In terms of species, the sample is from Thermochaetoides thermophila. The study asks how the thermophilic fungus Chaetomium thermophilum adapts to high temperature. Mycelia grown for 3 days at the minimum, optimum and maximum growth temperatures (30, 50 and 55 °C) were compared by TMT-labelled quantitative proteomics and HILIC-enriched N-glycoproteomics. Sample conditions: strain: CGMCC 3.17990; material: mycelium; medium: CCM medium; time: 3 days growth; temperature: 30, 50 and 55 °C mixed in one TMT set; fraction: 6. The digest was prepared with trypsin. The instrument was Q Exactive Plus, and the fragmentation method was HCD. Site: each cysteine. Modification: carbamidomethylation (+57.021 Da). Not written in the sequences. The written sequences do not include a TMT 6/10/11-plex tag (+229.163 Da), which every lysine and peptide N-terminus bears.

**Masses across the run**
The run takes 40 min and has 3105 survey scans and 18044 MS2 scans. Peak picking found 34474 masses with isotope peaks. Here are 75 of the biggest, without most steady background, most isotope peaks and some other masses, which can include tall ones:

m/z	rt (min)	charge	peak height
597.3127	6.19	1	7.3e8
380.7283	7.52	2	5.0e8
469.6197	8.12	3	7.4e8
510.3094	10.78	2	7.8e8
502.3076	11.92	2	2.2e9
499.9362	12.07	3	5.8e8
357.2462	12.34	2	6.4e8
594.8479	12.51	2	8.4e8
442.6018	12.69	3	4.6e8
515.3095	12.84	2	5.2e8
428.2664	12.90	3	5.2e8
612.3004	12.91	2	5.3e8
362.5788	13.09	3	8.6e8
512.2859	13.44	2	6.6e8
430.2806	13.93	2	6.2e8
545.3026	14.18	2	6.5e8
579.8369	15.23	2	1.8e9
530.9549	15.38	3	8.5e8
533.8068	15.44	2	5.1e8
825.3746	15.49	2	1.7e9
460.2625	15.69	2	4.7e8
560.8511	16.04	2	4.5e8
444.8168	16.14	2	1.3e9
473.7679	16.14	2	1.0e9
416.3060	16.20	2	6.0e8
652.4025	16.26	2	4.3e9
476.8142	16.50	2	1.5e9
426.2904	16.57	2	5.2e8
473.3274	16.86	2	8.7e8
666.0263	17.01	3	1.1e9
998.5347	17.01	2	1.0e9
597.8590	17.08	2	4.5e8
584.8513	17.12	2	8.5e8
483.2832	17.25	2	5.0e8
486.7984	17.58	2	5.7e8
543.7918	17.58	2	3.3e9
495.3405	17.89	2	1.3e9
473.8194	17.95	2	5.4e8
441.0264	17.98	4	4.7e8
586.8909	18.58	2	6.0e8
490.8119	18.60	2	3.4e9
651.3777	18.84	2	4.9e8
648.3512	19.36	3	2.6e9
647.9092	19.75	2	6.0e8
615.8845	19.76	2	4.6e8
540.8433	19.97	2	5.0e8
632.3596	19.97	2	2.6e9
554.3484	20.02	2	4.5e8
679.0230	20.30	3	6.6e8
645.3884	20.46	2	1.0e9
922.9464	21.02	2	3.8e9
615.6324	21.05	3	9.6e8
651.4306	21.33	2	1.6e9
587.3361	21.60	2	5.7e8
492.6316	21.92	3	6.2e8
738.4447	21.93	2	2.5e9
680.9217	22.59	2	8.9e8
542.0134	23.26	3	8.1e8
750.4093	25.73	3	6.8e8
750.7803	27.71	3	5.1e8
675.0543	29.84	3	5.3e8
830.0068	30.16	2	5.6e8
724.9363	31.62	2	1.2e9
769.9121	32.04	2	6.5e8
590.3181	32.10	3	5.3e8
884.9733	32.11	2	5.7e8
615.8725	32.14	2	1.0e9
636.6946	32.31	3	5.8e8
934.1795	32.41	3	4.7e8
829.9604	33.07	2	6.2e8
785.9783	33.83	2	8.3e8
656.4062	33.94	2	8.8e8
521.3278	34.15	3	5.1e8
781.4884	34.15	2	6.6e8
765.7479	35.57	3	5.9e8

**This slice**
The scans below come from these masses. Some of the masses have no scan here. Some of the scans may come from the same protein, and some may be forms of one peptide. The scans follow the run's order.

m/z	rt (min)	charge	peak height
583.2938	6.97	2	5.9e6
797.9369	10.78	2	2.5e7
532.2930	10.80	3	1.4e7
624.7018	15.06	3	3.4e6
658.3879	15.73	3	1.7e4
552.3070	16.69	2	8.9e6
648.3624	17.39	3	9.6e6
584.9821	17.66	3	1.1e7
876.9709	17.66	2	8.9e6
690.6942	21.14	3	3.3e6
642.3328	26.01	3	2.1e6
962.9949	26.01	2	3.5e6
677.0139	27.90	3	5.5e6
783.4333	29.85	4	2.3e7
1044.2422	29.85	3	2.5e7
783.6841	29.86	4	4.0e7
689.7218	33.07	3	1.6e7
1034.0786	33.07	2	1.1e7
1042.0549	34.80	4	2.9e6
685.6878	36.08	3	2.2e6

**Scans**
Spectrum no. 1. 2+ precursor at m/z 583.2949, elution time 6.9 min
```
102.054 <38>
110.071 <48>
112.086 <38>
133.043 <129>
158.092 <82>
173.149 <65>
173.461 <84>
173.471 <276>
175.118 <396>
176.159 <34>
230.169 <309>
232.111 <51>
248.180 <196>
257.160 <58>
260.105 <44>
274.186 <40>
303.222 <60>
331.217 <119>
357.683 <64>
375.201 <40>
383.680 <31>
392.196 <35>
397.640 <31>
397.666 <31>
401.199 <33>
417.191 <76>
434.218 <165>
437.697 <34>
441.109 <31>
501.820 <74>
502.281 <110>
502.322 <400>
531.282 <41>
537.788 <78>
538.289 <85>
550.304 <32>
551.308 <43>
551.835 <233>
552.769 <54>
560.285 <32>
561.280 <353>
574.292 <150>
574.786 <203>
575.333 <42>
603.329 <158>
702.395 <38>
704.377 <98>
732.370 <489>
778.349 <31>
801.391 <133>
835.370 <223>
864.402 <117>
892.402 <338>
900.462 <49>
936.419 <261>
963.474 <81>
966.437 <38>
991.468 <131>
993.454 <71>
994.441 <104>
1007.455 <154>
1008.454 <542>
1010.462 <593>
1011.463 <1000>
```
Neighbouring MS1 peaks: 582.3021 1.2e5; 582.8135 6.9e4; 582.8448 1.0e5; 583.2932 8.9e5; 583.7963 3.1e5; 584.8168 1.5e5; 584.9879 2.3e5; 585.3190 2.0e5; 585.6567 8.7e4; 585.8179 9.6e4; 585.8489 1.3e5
Top hit: TGNTECVR
Posterior probability: 99%
Also possible: none found
Fragment matches: 732.37 is b5, 175.12 is y1, 892.40 is b6, 230.17 is tag ion, 835.37 is y7, 574.79 is prec-NH3^2, 434.22 is y3, 603.33 is b4, 574.29 is prec-H2O^2, 991.47 is b7, 133.04 is imm. C(cam), 331.22 is b1, 864.40 is a6, 502.28 is b3, 704.38 is a5, 158.09 is y1-NH3, 963.47 is a7, 417.19 is y3-NH3, 303.22 is a1, 257.16 is y2-NH3, 575.33 is a4, 274.19 is y2, 112.09 is imm. R-NH3, 102.05 is imm. E, 778.35 is y6

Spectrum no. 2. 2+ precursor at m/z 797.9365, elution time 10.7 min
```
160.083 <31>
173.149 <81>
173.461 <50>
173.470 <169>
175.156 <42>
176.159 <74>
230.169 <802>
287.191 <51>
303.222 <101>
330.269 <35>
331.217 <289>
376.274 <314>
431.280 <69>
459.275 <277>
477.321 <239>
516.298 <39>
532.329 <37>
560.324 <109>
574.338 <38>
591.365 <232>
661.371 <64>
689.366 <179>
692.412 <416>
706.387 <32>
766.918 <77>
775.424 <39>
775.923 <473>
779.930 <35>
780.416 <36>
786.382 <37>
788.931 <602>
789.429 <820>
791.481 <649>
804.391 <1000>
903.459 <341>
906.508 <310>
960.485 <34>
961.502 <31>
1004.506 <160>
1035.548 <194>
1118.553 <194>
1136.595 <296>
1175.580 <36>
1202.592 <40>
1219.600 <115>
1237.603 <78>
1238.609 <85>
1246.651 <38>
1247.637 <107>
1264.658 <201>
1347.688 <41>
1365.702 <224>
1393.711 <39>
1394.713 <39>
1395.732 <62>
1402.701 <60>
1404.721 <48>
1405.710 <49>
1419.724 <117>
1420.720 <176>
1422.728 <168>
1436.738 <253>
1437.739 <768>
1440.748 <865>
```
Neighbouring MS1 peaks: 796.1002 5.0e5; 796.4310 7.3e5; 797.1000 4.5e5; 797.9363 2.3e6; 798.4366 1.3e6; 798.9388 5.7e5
Top hit: TQTEDVTNTK
Posterior probability: 99%
Also possible: none found
Fragment matches: 804.39 is b5, 789.43 is prec-NH3^2, 230.17 is tag ion, 791.48 is y5, 788.93 is prec-H2O^2, 692.41 is y4, 903.46 is b6, 376.27 is y1, 906.51 is y6, 1136.60 is y8, 331.22 is b1, 459.28 is b2, 477.32 is y2, 591.37 is y3, 1264.66 is y9, 1118.55 is b8, 1035.55 is y7, 689.37 is b4, 1004.51 is b7, 1219.60 is b9, 560.32 is b3, 1247.64 is y9-NH3, 303.22 is a1, 431.28 is a2, 661.37 is a4, 574.34 is y3-NH3, 1246.65 is y9-H2O, 532.33 is a3, 786.38 is b5-H2O

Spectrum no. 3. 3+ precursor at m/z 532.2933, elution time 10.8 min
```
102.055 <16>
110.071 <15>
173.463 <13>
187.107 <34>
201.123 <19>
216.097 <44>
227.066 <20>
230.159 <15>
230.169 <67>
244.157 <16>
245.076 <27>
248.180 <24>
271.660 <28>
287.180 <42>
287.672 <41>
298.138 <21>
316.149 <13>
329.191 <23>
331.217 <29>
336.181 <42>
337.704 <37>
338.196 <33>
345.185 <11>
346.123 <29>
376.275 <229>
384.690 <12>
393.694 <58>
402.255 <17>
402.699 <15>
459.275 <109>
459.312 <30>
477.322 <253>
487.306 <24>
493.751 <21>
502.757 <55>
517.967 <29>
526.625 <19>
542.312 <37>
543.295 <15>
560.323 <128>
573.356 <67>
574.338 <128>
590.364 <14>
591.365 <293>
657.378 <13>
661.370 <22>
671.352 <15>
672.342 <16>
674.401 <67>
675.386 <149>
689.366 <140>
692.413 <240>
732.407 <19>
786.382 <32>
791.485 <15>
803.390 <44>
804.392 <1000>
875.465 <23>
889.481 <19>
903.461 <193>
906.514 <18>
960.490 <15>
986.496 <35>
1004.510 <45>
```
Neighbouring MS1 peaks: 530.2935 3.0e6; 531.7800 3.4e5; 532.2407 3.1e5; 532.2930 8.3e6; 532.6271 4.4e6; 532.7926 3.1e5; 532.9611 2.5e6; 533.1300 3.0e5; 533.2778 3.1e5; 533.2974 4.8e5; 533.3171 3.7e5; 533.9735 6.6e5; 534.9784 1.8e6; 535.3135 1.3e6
Same neutral mass as scan 2, in a different charge state and at about the same time. The peaks in common include that scan's b6, b7, y1, y2, y3, y4, y5 and y6.
Top hit: TQTEDVTNTK
Posterior probability: 99%
Also possible: none found
Fragment matches: 804.39 is b5, 591.37 is y3, 477.32 is y2, 692.41 is y4, 376.28 is y1, 903.46 is b6, 675.39 is y4-NH3, 689.37 is b4, 560.32 is b3, 574.34 is y3-NH3, 459.28 is b2, 230.17 is tag ion, 674.40 is y4-H2O, 573.36 is y3-H2O, 1004.51 is b7, 216.10 is internal TN, 287.18 is y3-H2O^2, 287.67 is y3-NH3^2, 542.31 is b3-H2O, 337.70 is y4-H2O^2, 986.50 is b7-H2O, 338.20 is y4-NH3^2, 786.38 is b5-H2O, 459.31 is y2-H2O, 331.22 is b1, 346.12 is internal TED, 245.08 is internal ED, 875.47 is a6, 661.37 is a4, 298.14 is internal DVT-H2O, 227.07 is internal ED-H2O, 201.12 is internal VT, 889.48 is y6-NH3, 906.51 is y6, 102.06 is imm. E, 672.34 is b4-NH3, 791.49 is y5, 671.35 is b4-H2O, 543.30 is b3-NH3, 230.16 is y2-H2O^2, 316.15 is internal DVT

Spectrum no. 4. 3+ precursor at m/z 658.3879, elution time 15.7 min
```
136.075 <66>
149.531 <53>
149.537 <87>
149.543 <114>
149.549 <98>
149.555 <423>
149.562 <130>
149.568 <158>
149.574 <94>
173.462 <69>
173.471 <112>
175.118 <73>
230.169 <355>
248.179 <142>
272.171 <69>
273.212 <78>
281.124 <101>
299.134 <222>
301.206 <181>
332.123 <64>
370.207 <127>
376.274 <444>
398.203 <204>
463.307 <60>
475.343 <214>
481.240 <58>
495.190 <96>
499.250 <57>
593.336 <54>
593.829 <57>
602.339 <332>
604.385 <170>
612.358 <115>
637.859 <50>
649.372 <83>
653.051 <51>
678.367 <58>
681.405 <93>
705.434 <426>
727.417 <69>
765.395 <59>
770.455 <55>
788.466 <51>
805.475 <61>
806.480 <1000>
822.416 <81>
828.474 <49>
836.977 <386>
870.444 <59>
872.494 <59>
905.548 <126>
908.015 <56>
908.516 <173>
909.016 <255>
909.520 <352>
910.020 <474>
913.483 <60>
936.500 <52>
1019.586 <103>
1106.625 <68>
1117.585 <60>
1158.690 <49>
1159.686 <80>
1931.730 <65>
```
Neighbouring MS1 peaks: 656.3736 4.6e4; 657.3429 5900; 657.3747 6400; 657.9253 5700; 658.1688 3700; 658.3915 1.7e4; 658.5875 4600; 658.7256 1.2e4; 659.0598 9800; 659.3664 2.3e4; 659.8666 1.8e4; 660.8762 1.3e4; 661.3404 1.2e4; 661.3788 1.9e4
Top hit: APVDEEEQLKK
Posterior probability: 99%
Also possible: none found
Fragment matches: 376.27 is y1, 836.98 is y10^2, 230.17 is tag ion, 301.21 is b1, 612.36 is b4, 681.41 is y7^2, 273.21 is a1, 870.44 is b6, 788.47 is y9^2, 828.47 is y10-NH3^2

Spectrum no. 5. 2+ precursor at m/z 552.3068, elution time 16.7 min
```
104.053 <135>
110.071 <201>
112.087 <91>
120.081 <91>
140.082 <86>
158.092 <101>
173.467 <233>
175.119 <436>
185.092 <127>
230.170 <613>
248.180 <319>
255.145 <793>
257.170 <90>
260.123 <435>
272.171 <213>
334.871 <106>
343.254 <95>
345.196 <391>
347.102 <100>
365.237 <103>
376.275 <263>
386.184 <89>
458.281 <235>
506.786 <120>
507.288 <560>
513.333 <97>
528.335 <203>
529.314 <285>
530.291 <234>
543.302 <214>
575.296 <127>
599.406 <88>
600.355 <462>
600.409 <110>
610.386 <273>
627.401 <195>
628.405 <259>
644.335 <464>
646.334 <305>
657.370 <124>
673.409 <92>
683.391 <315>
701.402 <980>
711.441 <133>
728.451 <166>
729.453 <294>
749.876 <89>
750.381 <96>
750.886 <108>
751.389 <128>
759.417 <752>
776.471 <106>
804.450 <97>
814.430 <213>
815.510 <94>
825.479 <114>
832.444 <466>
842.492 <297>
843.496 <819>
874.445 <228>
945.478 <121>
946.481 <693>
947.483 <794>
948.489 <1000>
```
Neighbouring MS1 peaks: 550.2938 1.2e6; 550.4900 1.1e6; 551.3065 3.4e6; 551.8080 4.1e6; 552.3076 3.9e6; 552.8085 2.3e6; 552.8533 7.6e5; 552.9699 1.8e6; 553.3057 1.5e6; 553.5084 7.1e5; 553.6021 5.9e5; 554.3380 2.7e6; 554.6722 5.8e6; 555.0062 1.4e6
Top hit: DLAATMPR
Posterior probability: 99%
Also possible: none found
Fragment matches: 701.40 is b5, 255.15 is y2-NH3, 759.42 is y7, 230.17 is tag ion, 832.44 is b6, 600.36 is b4, 175.12 is y1, 345.20 is b1, 683.39 is b5-H2O, 646.33 is y6, 529.31 is b3, 458.28 is b2, 543.30 is prec-H2O^2, 272.17 is y2, 814.43 is b6-H2O, 104.05 is imm. M, 575.30 is y5, 158.09 is y1-NH3, 804.45 is a6, 673.41 is a5, 112.09 is imm. R-NH3, 386.18 is y3-NH3

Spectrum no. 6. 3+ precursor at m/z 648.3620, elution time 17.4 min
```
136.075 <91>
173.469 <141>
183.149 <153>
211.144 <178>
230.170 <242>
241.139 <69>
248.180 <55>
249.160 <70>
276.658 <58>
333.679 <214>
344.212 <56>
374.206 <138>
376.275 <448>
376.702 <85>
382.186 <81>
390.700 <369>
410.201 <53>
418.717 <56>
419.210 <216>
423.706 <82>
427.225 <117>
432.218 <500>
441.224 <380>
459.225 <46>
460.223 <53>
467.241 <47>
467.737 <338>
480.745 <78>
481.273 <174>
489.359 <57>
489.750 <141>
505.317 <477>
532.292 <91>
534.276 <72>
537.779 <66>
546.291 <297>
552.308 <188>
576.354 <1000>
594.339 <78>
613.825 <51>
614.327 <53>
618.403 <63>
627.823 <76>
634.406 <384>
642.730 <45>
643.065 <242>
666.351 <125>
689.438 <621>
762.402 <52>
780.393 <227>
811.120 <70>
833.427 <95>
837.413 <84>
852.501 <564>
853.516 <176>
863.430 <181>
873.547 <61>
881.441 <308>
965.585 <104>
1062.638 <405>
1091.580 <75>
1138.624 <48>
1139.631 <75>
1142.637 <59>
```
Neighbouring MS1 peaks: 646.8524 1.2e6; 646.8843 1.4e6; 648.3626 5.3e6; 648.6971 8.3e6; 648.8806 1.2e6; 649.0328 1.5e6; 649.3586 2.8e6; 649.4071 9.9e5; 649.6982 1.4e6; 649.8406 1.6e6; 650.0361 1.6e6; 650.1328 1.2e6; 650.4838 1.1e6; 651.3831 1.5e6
Top hit: NHANNTPLYLAEK
Posterior probability: 99%
Also possible: none found
Fragment matches: 576.35 is y3, 689.44 is y4, 852.50 is y5, 432.22 is b6-H2O^2, 505.32 is y2, 376.28 is y1, 1062.64 is y7, 441.22 is b6^2, 390.70 is b5^2, 881.44 is b6, 546.29 is b8^2, 230.17 is tag ion, 780.39 is b5, 333.68 is b4^2, 552.31 is b3, 863.43 is b6-H2O, 211.14 is internal PL, 481.27 is b2, 183.15 is internal PL-CO, 489.75 is b7^2, 374.21 is internal PLY, 666.35 is b4, 965.59 is y6, 136.08 is imm. Y, 382.19 is b5-NH3^2, 480.75 is b7-H2O^2, 627.82 is b9^2, 1091.58 is b8, 241.14 is b2^2, 537.78 is b8-NH3^2, 276.66 is b3^2, 344.21 is b1

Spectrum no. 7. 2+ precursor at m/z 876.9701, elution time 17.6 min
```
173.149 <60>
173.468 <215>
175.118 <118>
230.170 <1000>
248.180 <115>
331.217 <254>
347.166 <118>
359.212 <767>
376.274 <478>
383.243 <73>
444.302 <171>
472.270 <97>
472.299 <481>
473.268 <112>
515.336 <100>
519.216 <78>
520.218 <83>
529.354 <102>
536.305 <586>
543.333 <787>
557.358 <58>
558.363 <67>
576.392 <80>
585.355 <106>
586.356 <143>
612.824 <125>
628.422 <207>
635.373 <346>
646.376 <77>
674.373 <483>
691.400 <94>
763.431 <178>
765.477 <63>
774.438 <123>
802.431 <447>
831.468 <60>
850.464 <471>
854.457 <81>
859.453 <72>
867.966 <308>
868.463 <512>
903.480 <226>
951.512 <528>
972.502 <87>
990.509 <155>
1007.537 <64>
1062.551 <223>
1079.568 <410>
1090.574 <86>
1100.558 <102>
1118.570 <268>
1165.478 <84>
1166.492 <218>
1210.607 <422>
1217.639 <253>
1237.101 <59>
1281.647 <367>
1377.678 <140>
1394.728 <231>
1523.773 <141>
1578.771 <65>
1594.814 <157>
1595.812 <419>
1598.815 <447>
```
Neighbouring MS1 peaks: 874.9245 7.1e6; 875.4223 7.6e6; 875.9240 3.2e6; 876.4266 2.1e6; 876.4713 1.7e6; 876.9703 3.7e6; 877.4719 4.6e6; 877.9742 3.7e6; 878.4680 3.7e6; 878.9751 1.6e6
Top hit: ELAMQTSQVCK
Posterior probability: 99%
Also possible: none found
Fragment matches: 230.17 is tag ion, 543.33 is b3, 359.21 is b1, 536.31 is y2, 951.51 is y6, 868.46 is prec-NH3^2, 674.37 is b4, 472.30 is b2, 376.27 is y1, 850.46 is y5, 802.43 is b5, 1210.61 is y8, 1079.57 is y7, 1281.65 is y9, 635.37 is y3, 867.97 is prec-H2O^2, 1118.57 is b8, 331.22 is a1, 1217.64 is b9, 1394.73 is y10, 903.48 is b6, 1062.55 is y7-NH3, 763.43 is y4, 444.30 is a2, 990.51 is b7, 1377.68 is b10, 774.44 is a5, 1100.56 is b8-H2O, 515.34 is a3, 972.50 is b7-H2O, 1090.57 is a8, 646.38 is a4

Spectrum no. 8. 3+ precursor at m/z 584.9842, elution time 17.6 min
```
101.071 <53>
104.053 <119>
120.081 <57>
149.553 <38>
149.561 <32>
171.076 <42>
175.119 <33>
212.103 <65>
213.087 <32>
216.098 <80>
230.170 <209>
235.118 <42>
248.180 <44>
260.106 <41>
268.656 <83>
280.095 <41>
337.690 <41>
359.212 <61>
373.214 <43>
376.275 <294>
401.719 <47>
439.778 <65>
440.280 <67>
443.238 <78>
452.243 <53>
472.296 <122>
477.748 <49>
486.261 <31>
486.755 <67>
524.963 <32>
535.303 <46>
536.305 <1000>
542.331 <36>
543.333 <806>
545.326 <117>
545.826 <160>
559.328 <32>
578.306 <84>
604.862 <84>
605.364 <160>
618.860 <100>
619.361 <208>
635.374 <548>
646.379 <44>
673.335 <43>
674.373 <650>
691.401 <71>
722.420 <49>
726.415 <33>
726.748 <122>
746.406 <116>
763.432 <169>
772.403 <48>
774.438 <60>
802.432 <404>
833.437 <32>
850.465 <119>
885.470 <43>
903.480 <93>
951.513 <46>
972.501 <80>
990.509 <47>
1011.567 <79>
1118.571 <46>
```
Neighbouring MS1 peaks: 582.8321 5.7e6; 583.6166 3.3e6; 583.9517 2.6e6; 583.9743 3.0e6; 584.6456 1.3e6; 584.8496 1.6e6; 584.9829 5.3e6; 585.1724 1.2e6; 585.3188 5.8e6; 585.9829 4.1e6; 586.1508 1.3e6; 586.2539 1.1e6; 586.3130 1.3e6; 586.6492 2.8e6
Same neutral mass as scan 7, at another charge and at about the same time. Shared peaks include scan 7's b7, b8, y1, y2, y3, y4, y5 and y6.
Top hit: ELAMQTSQVCK
Posterior probability: 99%
Also possible: none found
Fragment matches: 536.31 is y2, 543.33 is b3, 674.37 is b4, 635.37 is y3, 802.43 is b5, 376.28 is y1, 230.17 is tag ion, 763.43 is y4, 472.30 is b2, 104.05 is imm. M, 850.47 is y5, 746.41 is y4-NH3, 903.48 is b6, 268.66 is y2^2, 972.50 is b7-H2O, 216.10 is internal SQ, 359.21 is b1, 774.44 is a5, 101.07 is imm. Q, 990.51 is b7, 951.51 is y6, 1118.57 is b8, 646.38 is a4, 885.47 is b6-H2O, 260.11 is internal MQ, 833.44 is y5-NH3

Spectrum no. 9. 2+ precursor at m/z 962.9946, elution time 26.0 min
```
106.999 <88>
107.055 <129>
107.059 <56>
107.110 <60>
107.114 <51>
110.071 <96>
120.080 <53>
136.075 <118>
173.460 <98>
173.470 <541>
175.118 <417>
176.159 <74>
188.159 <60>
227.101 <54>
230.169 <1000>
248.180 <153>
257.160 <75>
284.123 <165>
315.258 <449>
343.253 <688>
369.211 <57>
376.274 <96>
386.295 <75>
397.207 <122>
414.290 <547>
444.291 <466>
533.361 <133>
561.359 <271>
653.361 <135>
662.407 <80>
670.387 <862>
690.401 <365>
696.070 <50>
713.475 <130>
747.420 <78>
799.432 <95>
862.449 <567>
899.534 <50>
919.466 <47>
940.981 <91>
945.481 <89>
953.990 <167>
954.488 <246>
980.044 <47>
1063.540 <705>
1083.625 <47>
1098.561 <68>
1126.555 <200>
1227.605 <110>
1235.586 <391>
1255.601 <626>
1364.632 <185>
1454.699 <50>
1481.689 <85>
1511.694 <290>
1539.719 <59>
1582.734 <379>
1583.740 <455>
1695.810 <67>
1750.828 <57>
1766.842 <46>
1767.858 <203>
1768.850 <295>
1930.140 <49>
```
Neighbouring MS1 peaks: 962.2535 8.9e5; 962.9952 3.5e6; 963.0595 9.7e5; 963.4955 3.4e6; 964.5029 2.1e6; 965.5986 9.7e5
Top hit: IAFEGDTYEPEGIVR
Posterior probability: 99%
Also possible: none found
Fragment matches: 230.17 is tag ion, 670.39 is y6, 1063.54 is y9, 343.25 is b1, 1255.60 is b9, 862.45 is b6, 414.29 is b2, 444.29 is y4, 1583.74 is y14+i, 315.26 is a1, 175.12 is y1, 1235.59 is y11, 1582.73 is y14, 690.40 is b4, 1511.69 is y13, 561.36 is b3, 954.49 is prec-NH3^2, 1126.56 is b8, 1364.63 is y12, 953.99 is prec-H2O^2, 284.12 is internal PEG, 653.36 is y6-NH3, 533.36 is a3, 397.21 is internal PEGI, 136.08 is imm. Y, 1227.61 is a9, 799.43 is y7, 945.48 is b7-H2O, 1481.69 is b11, 662.41 is a4, 747.42 is b5, 386.30 is a2, 257.16 is y2-NH3, 1098.56 is a8, 227.10 is internal EP, 120.08 is imm. F

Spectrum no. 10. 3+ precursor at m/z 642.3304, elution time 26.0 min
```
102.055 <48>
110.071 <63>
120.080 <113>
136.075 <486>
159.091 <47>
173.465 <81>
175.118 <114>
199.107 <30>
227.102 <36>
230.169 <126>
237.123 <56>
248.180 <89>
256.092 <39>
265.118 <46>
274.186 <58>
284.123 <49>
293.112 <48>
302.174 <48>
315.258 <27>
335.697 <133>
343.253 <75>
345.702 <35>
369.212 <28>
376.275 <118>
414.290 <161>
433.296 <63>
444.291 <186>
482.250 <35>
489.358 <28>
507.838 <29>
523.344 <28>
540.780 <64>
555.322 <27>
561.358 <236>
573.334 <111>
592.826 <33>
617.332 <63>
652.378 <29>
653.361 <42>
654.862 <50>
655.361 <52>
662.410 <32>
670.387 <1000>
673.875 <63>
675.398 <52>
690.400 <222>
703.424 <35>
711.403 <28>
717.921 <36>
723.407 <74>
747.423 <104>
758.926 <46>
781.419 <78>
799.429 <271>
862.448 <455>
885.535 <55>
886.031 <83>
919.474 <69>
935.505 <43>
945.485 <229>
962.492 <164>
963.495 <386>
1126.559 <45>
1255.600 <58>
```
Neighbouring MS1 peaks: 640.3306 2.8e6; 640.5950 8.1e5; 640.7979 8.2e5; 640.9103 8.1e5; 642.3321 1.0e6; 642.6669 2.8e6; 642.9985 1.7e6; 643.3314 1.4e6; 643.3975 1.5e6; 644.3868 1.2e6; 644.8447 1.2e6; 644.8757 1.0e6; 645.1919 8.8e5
The same neutral mass as scan 9, at another charge and at about the same time. The peaks in common include scan 9's b5, b6, b8, b9, y1, y4, y6 and y7.
Top hit: IAFEGDTYEPEGIVR
Posterior probability: 99%
Also possible: none found
Fragment matches: 670.39 is y6, 136.08 is imm. Y, 862.45 is b6, 963.50 is b7, 799.43 is y7, 561.36 is b3, 945.49 is b7-H2O, 690.40 is b4, 444.29 is y4, 962.49 is y8, 414.29 is b2, 335.70 is y6^2, 230.17 is tag ion, 175.12 is y1, 120.08 is imm. F, 573.33 is y5, 747.42 is b5, 781.42 is y7-H2O, 343.25 is b1, 1255.60 is b9, 274.19 is y2, 237.12 is internal TY-CO, 284.12 is internal PEG, 102.06 is imm. E, 293.11 is internal YE, 265.12 is internal TY, 1126.56 is b8, 935.51 is a7, 653.36 is y6-NH3, 227.10 is internal EP, 662.41 is a4, 199.11 is internal EP-CO, 652.38 is y6-H2O, 555.32 is y5-H2O, 315.26 is a1

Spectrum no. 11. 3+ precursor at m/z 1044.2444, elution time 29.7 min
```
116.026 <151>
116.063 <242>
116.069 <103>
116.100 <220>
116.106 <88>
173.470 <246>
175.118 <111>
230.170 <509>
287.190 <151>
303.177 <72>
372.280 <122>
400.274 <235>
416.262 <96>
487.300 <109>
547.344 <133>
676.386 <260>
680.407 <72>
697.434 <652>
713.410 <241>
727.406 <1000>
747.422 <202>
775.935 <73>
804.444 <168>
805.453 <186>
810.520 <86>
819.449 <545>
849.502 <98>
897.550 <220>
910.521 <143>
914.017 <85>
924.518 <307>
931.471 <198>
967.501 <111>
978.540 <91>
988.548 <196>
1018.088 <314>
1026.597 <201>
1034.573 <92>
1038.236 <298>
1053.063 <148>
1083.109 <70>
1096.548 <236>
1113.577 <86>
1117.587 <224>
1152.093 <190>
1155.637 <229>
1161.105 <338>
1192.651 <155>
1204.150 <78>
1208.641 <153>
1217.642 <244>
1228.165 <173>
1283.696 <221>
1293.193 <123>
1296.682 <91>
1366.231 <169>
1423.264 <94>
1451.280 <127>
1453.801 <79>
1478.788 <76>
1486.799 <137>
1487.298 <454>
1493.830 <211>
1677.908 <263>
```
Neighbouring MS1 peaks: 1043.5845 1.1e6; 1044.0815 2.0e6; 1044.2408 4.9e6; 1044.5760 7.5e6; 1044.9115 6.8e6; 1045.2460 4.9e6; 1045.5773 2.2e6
Top hit: GIFEAGYEKPSPIQEESIPIALAGR
Posterior probability: 99%
Also possible: none found
Fragment matches: 727.41 is b9^2, 697.43 is y7, 819.45 is b11^2, 230.17 is tag ion, 1161.11 is b17^2, 1018.09 is y17^2, 924.52 is b13^2, 1038.24 is prec-H2O^3, 1677.91 is y16, 676.39 is b4, 1217.64 is b18^2, 1096.55 is b8, 400.27 is b2, 1155.64 is y11, 1117.59 is b16^2, 1283.70 is y12, 897.55 is y9, 1493.83 is y14, 747.42 is b5, 1026.60 is y10, 988.55 is b14^2, 1152.09 is b17-H2O^2, 1228.17 is y21^2, 1366.23 is y23^2, 804.44 is b6, 1192.65 is y20^2, 1208.64 is b18-H2O^2, 287.19 is b1, 1053.06 is b15^2, 547.34 is b3, 372.28 is a2, 175.12 is y1, 967.50 is b7, 487.30 is y5, 416.26 is y4, 810.52 is y8, 1453.80 is b9, 1478.79 is b24^2, 775.94 is b10^2, 680.41 is y7-NH3, 303.18 is y3

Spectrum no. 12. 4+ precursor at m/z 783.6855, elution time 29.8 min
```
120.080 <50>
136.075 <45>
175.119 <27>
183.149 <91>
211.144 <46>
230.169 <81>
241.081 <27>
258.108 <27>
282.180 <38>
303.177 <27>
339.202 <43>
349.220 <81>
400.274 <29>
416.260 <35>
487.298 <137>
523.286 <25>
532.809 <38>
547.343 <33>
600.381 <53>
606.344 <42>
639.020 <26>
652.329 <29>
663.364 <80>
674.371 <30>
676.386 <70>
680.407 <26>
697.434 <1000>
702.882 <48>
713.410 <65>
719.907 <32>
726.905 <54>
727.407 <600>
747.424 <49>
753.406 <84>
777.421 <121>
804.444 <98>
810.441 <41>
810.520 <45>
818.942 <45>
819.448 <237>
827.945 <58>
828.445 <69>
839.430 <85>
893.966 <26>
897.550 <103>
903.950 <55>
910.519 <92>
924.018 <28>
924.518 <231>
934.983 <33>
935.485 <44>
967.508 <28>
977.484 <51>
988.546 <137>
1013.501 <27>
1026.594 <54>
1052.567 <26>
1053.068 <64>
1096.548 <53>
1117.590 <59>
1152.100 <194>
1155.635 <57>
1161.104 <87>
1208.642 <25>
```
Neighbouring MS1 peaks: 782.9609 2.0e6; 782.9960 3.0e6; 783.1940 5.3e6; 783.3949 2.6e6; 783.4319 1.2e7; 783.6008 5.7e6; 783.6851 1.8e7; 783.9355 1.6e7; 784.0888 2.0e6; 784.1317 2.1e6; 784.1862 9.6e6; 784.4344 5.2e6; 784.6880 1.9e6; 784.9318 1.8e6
Top hit: GIFEAGYEKPSPIQEESIPIALAGR picked at isotope +1
Posterior probability: 99%
Also possible: none found
Fragment matches: 697.43 is y7, 727.41 is b9^2, 819.45 is b11^2, 924.52 is b13^2, 1152.10 is b17-H2O^2, 988.55 is b14^2, 487.30 is y5, 897.55 is y9, 804.44 is b6, 183.15 is internal PI-CO, 1161.10 is b17^2, 349.22 is y7^2, 230.17 is tag ion, 676.39 is b4, 1053.07 is b15^2, 1117.59 is b16^2, 1155.64 is y11, 1026.59 is y10, 1096.55 is b8, 600.38 is y6, 120.08 is imm. F, 747.42 is b5, 211.14 is internal PI, 810.52 is y8, 136.08 is imm. Y, 339.20 is internal PIQ, 810.44 is b11-H2O^2, 282.18 is internal PIA, 416.26 is y4, 547.34 is b3, 400.27 is b2, 652.33 is internal PSPIQE, 967.51 is b7, 303.18 is y3, 175.12 is y1, 258.11 is internal QE, 680.41 is y7-NH3, 1208.64 is b18-H2O^2, 523.29 is internal PSPIQ

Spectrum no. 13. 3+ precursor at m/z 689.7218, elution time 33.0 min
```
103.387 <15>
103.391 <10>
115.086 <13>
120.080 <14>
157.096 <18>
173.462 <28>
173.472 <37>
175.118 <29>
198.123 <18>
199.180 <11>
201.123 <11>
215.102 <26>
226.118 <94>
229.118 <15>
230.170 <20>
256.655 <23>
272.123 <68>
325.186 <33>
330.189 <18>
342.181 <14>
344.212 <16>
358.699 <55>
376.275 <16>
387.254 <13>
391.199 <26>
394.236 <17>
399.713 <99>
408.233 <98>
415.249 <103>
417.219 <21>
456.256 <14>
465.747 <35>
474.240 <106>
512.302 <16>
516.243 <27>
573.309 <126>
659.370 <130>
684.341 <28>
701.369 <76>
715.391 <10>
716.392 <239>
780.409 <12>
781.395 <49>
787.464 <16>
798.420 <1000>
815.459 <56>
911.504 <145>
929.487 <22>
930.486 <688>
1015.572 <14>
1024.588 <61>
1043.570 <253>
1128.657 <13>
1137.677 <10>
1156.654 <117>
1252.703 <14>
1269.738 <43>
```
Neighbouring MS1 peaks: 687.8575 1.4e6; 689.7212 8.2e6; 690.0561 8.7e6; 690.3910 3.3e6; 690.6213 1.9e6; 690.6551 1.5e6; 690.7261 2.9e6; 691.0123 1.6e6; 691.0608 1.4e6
Top hit: NAPFGVDLLLPQVGGNAR
Posterior probability: 99%
Also possible: none found
Fragment matches: 798.42 is y8, 930.49 is b7, 1043.57 is b8, 716.39 is b5, 911.50 is y9, 659.37 is b4, 573.31 is y6, 1156.65 is b9, 474.24 is y5, 415.25 is b2, 399.71 is y8^2, 226.12 is internal PQ, 701.37 is y7, 272.12 is internal GVD, 1024.59 is y10, 815.46 is b6, 781.40 is y8-NH3, 1269.74 is b10, 325.19 is internal PQV, 175.12 is y1, 684.34 is y7-NH3, 516.24 is internal PFGVD, 215.10 is internal VD, 391.20 is y8-NH3^2, 417.22 is y4, 230.17 is tag ion, 198.12 is internal PQ-CO, 157.10 is internal GV, 787.46 is a6, 512.30 is b3, 344.21 is b1, 229.12 is internal DL, 120.08 is imm. F, 1252.70 is y12, 456.26 is y9^2, 1015.57 is a8, 387.25 is a2, 1128.66 is a9, 201.12 is internal DL-CO, 1137.68 is y11

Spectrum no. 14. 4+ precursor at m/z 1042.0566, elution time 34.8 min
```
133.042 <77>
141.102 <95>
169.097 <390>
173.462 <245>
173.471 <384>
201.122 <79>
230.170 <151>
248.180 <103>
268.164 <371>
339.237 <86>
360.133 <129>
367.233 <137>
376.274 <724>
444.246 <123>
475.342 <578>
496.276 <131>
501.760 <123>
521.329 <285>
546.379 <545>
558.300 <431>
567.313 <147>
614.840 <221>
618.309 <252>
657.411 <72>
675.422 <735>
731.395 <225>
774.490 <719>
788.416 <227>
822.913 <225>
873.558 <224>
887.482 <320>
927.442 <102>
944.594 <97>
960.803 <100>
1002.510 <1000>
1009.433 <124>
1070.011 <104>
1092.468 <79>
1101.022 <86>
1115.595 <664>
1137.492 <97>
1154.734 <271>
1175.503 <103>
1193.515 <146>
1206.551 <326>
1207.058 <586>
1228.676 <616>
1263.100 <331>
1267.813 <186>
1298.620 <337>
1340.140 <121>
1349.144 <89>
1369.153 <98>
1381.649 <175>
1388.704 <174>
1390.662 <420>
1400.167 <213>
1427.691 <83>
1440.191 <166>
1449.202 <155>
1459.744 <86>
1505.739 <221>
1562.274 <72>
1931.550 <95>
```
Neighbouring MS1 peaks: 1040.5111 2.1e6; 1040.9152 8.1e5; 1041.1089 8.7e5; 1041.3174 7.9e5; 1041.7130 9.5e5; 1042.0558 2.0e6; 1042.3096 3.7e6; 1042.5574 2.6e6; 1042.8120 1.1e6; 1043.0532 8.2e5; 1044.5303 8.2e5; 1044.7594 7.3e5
Top hit: CLDLGVDIICAQGGEGGGHTGDIATTVLIPAVVEAVK picked at isotope +1
Posterior probability: 99%
Also possible: none found
Fragment matches: 1002.51 is b7, 675.42 is y4, 376.27 is y1, 774.49 is y5, 1115.60 is b8, 1228.68 is b9, 1207.06 is b22^2+i, 475.34 is y2, 546.38 is y3, 1390.66 is b26-H2O^2, 169.10 is internal PA, 268.16 is internal PAV, 1298.62 is b24^2, 1263.10 is b23^2, 1206.55 is b22^2, 887.48 is b6, 521.33 is y8^2, 1154.73 is y9, 618.31 is b3, 788.42 is b5, 731.40 is b4, 873.56 is y6, 1505.74 is b28^2, 1267.81 is y10, 1388.70 is b10, 1440.19 is b27-H2O^2, 1449.20 is b27^2, 230.17 is tag ion, 567.31 is internal PAVVEA, 367.23 is internal PAVV, 496.28 is internal PAVVE, 360.13 is internal CAQ, 1340.14 is b25-H2O^2, 1070.01 is b19^2, 944.59 is y7, 141.10 is internal PA-CO, 1349.14 is b25^2, 1459.74 is b11, 201.12 is internal TV, 133.04 is imm. C(cam), 1562.27 is b29^2, 657.41 is y4-H2O

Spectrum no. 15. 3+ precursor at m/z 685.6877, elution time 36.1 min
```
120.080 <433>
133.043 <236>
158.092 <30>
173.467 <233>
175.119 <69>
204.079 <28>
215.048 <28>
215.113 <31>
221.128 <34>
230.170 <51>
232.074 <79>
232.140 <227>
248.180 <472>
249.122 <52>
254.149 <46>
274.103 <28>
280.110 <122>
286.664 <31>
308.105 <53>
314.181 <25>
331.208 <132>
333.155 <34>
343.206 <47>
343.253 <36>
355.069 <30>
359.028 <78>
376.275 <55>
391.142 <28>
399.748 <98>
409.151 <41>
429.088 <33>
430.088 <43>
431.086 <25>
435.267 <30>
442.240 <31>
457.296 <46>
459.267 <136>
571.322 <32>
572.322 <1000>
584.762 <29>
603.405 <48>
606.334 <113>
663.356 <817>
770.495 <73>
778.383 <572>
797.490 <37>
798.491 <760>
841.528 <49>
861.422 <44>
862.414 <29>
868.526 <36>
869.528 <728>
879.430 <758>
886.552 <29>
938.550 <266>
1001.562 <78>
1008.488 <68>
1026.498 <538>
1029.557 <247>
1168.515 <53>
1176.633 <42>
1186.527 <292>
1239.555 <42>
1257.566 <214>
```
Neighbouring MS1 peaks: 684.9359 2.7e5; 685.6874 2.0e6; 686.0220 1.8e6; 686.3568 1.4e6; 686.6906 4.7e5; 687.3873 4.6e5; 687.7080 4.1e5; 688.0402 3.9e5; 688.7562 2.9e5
Top hit: LNDLLACFTDGFQVGR
Posterior probability: 99%
Also possible: none found
Fragment matches: 572.32 is b3, 663.36 is y6, 798.49 is b5, 879.43 is y8, 869.53 is b6, 778.38 is y7, 1026.50 is y9, 120.08 is imm. F, 1186.53 is y10, 1029.56 is b7, 133.04 is imm. C(cam), 232.14 is y2, 1257.57 is y11, 459.27 is y4, 331.21 is y3, 280.11 is internal CF-CO, 606.33 is y5, 232.07 is internal AC, 1001.56 is a7, 770.50 is a5, 175.12 is y1, 1008.49 is y9-H2O, 308.11 is internal CF, 1168.52 is y10-H2O, 249.12 is internal FT, 230.17 is tag ion, 841.53 is a6, 457.30 is b2, 861.42 is y8-H2O, 1176.63 is b8, 1239.56 is y11-H2O, 409.15 is internal CFT, 343.25 is b1, 333.16 is internal GFQ, 221.13 is internal FT-CO, 442.24 is y4-NH3, 215.11 is y2-NH3, 158.09 is y1-NH3, 584.76 is y10-H2O^2, 274.10 is internal TDG, 391.14 is internal CFT-H2O, 204.08 is internal AC-CO, 314.18 is y3-NH3

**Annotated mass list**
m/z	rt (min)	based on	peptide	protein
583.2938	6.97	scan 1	TGNTECVR	asparaginase (G0SFA1)
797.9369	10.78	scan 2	TQTEDVTNTK	ATP-dependent RNA helicase DHH1 (G0S2S5)
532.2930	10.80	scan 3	TQTEDVTNTK	ATP-dependent RNA helicase DHH1 (G0S2S5)
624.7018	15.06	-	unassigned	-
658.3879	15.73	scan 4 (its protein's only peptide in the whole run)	APVDEEEQLKK	Putative ATP-binding cassette (ABC) transporter protein (G0SD73) (rests on one peptide)
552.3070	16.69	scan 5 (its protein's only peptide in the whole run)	DLAATMPR	Small ribosomal subunit protein uS5m (G0RY75) (rests on one peptide)
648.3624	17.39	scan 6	NHANNTPLYLAEK	asparaginase (G0SFA1)
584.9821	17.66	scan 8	ELAMQTSQVCK	ATP-dependent RNA helicase DHH1 (G0S2S5)
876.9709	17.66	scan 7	ELAMQTSQVCK	ATP-dependent RNA helicase DHH1 (G0S2S5)
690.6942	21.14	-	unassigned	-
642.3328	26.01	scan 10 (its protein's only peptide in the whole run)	IAFEGDTYEPEGIVR	Uncharacterized protein (G0SGB2) (rests on one peptide)
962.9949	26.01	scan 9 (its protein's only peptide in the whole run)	IAFEGDTYEPEGIVR	Uncharacterized protein (G0SGB2) (rests on one peptide)
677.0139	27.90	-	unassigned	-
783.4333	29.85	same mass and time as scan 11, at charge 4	GIFEAGYEKPSPIQEESIPIALAGR	ATP-dependent RNA helicase DHH1 (G0S2S5)
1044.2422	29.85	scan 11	GIFEAGYEKPSPIQEESIPIALAGR	ATP-dependent RNA helicase DHH1 (G0S2S5)
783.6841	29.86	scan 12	GIFEAGYEKPSPIQEESIPIALAGR picked at isotope +1	ATP-dependent RNA helicase DHH1 (G0S2S5)
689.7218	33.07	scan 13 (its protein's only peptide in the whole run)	NAPFGVDLLLPQVGGNAR	2-nitropropane dioxygenase-like protein (G0S8M6) (rests on one peptide)
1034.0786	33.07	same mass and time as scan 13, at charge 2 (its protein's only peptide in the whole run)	NAPFGVDLLLPQVGGNAR	2-nitropropane dioxygenase-like protein (G0S8M6) (rests on one peptide)
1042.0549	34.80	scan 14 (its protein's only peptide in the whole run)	CLDLGVDIICAQGGEGGGHTGDIATTVLIPAVVEAVK picked at isotope +1	2-nitropropane dioxygenase-like protein (G0S8M6) (rests on one peptide)
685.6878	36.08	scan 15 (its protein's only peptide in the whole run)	LNDLLACFTDGFQVGR	AAA+ ATPase domain-containing protein (G0S595) (rests on one peptide)

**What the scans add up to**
- Scans 1 and 6: 2 peptides of asparaginase (CTHT_0061320, G0SFA1, Chaetomium thermophilum). These scans cover residues 478-498 of its 593 residues.
- Scans 2, 3, 7, 8, 11 and 12: 3 peptides of ATP-dependent RNA helicase DHH1 (CTHT_0018310, G0S2S5, Chaetomium thermophilum). These scans cover residues 31-40, 56-80 and 121-131 of its 554 residues.
- Scans 13 and 14: 2 peptides of 2-nitropropane dioxygenase-like protein (CTHT_0038630, G0S8M6, Chaetomium thermophilum). These scans cover residues 72-89 and 150-186 of its 382 residues.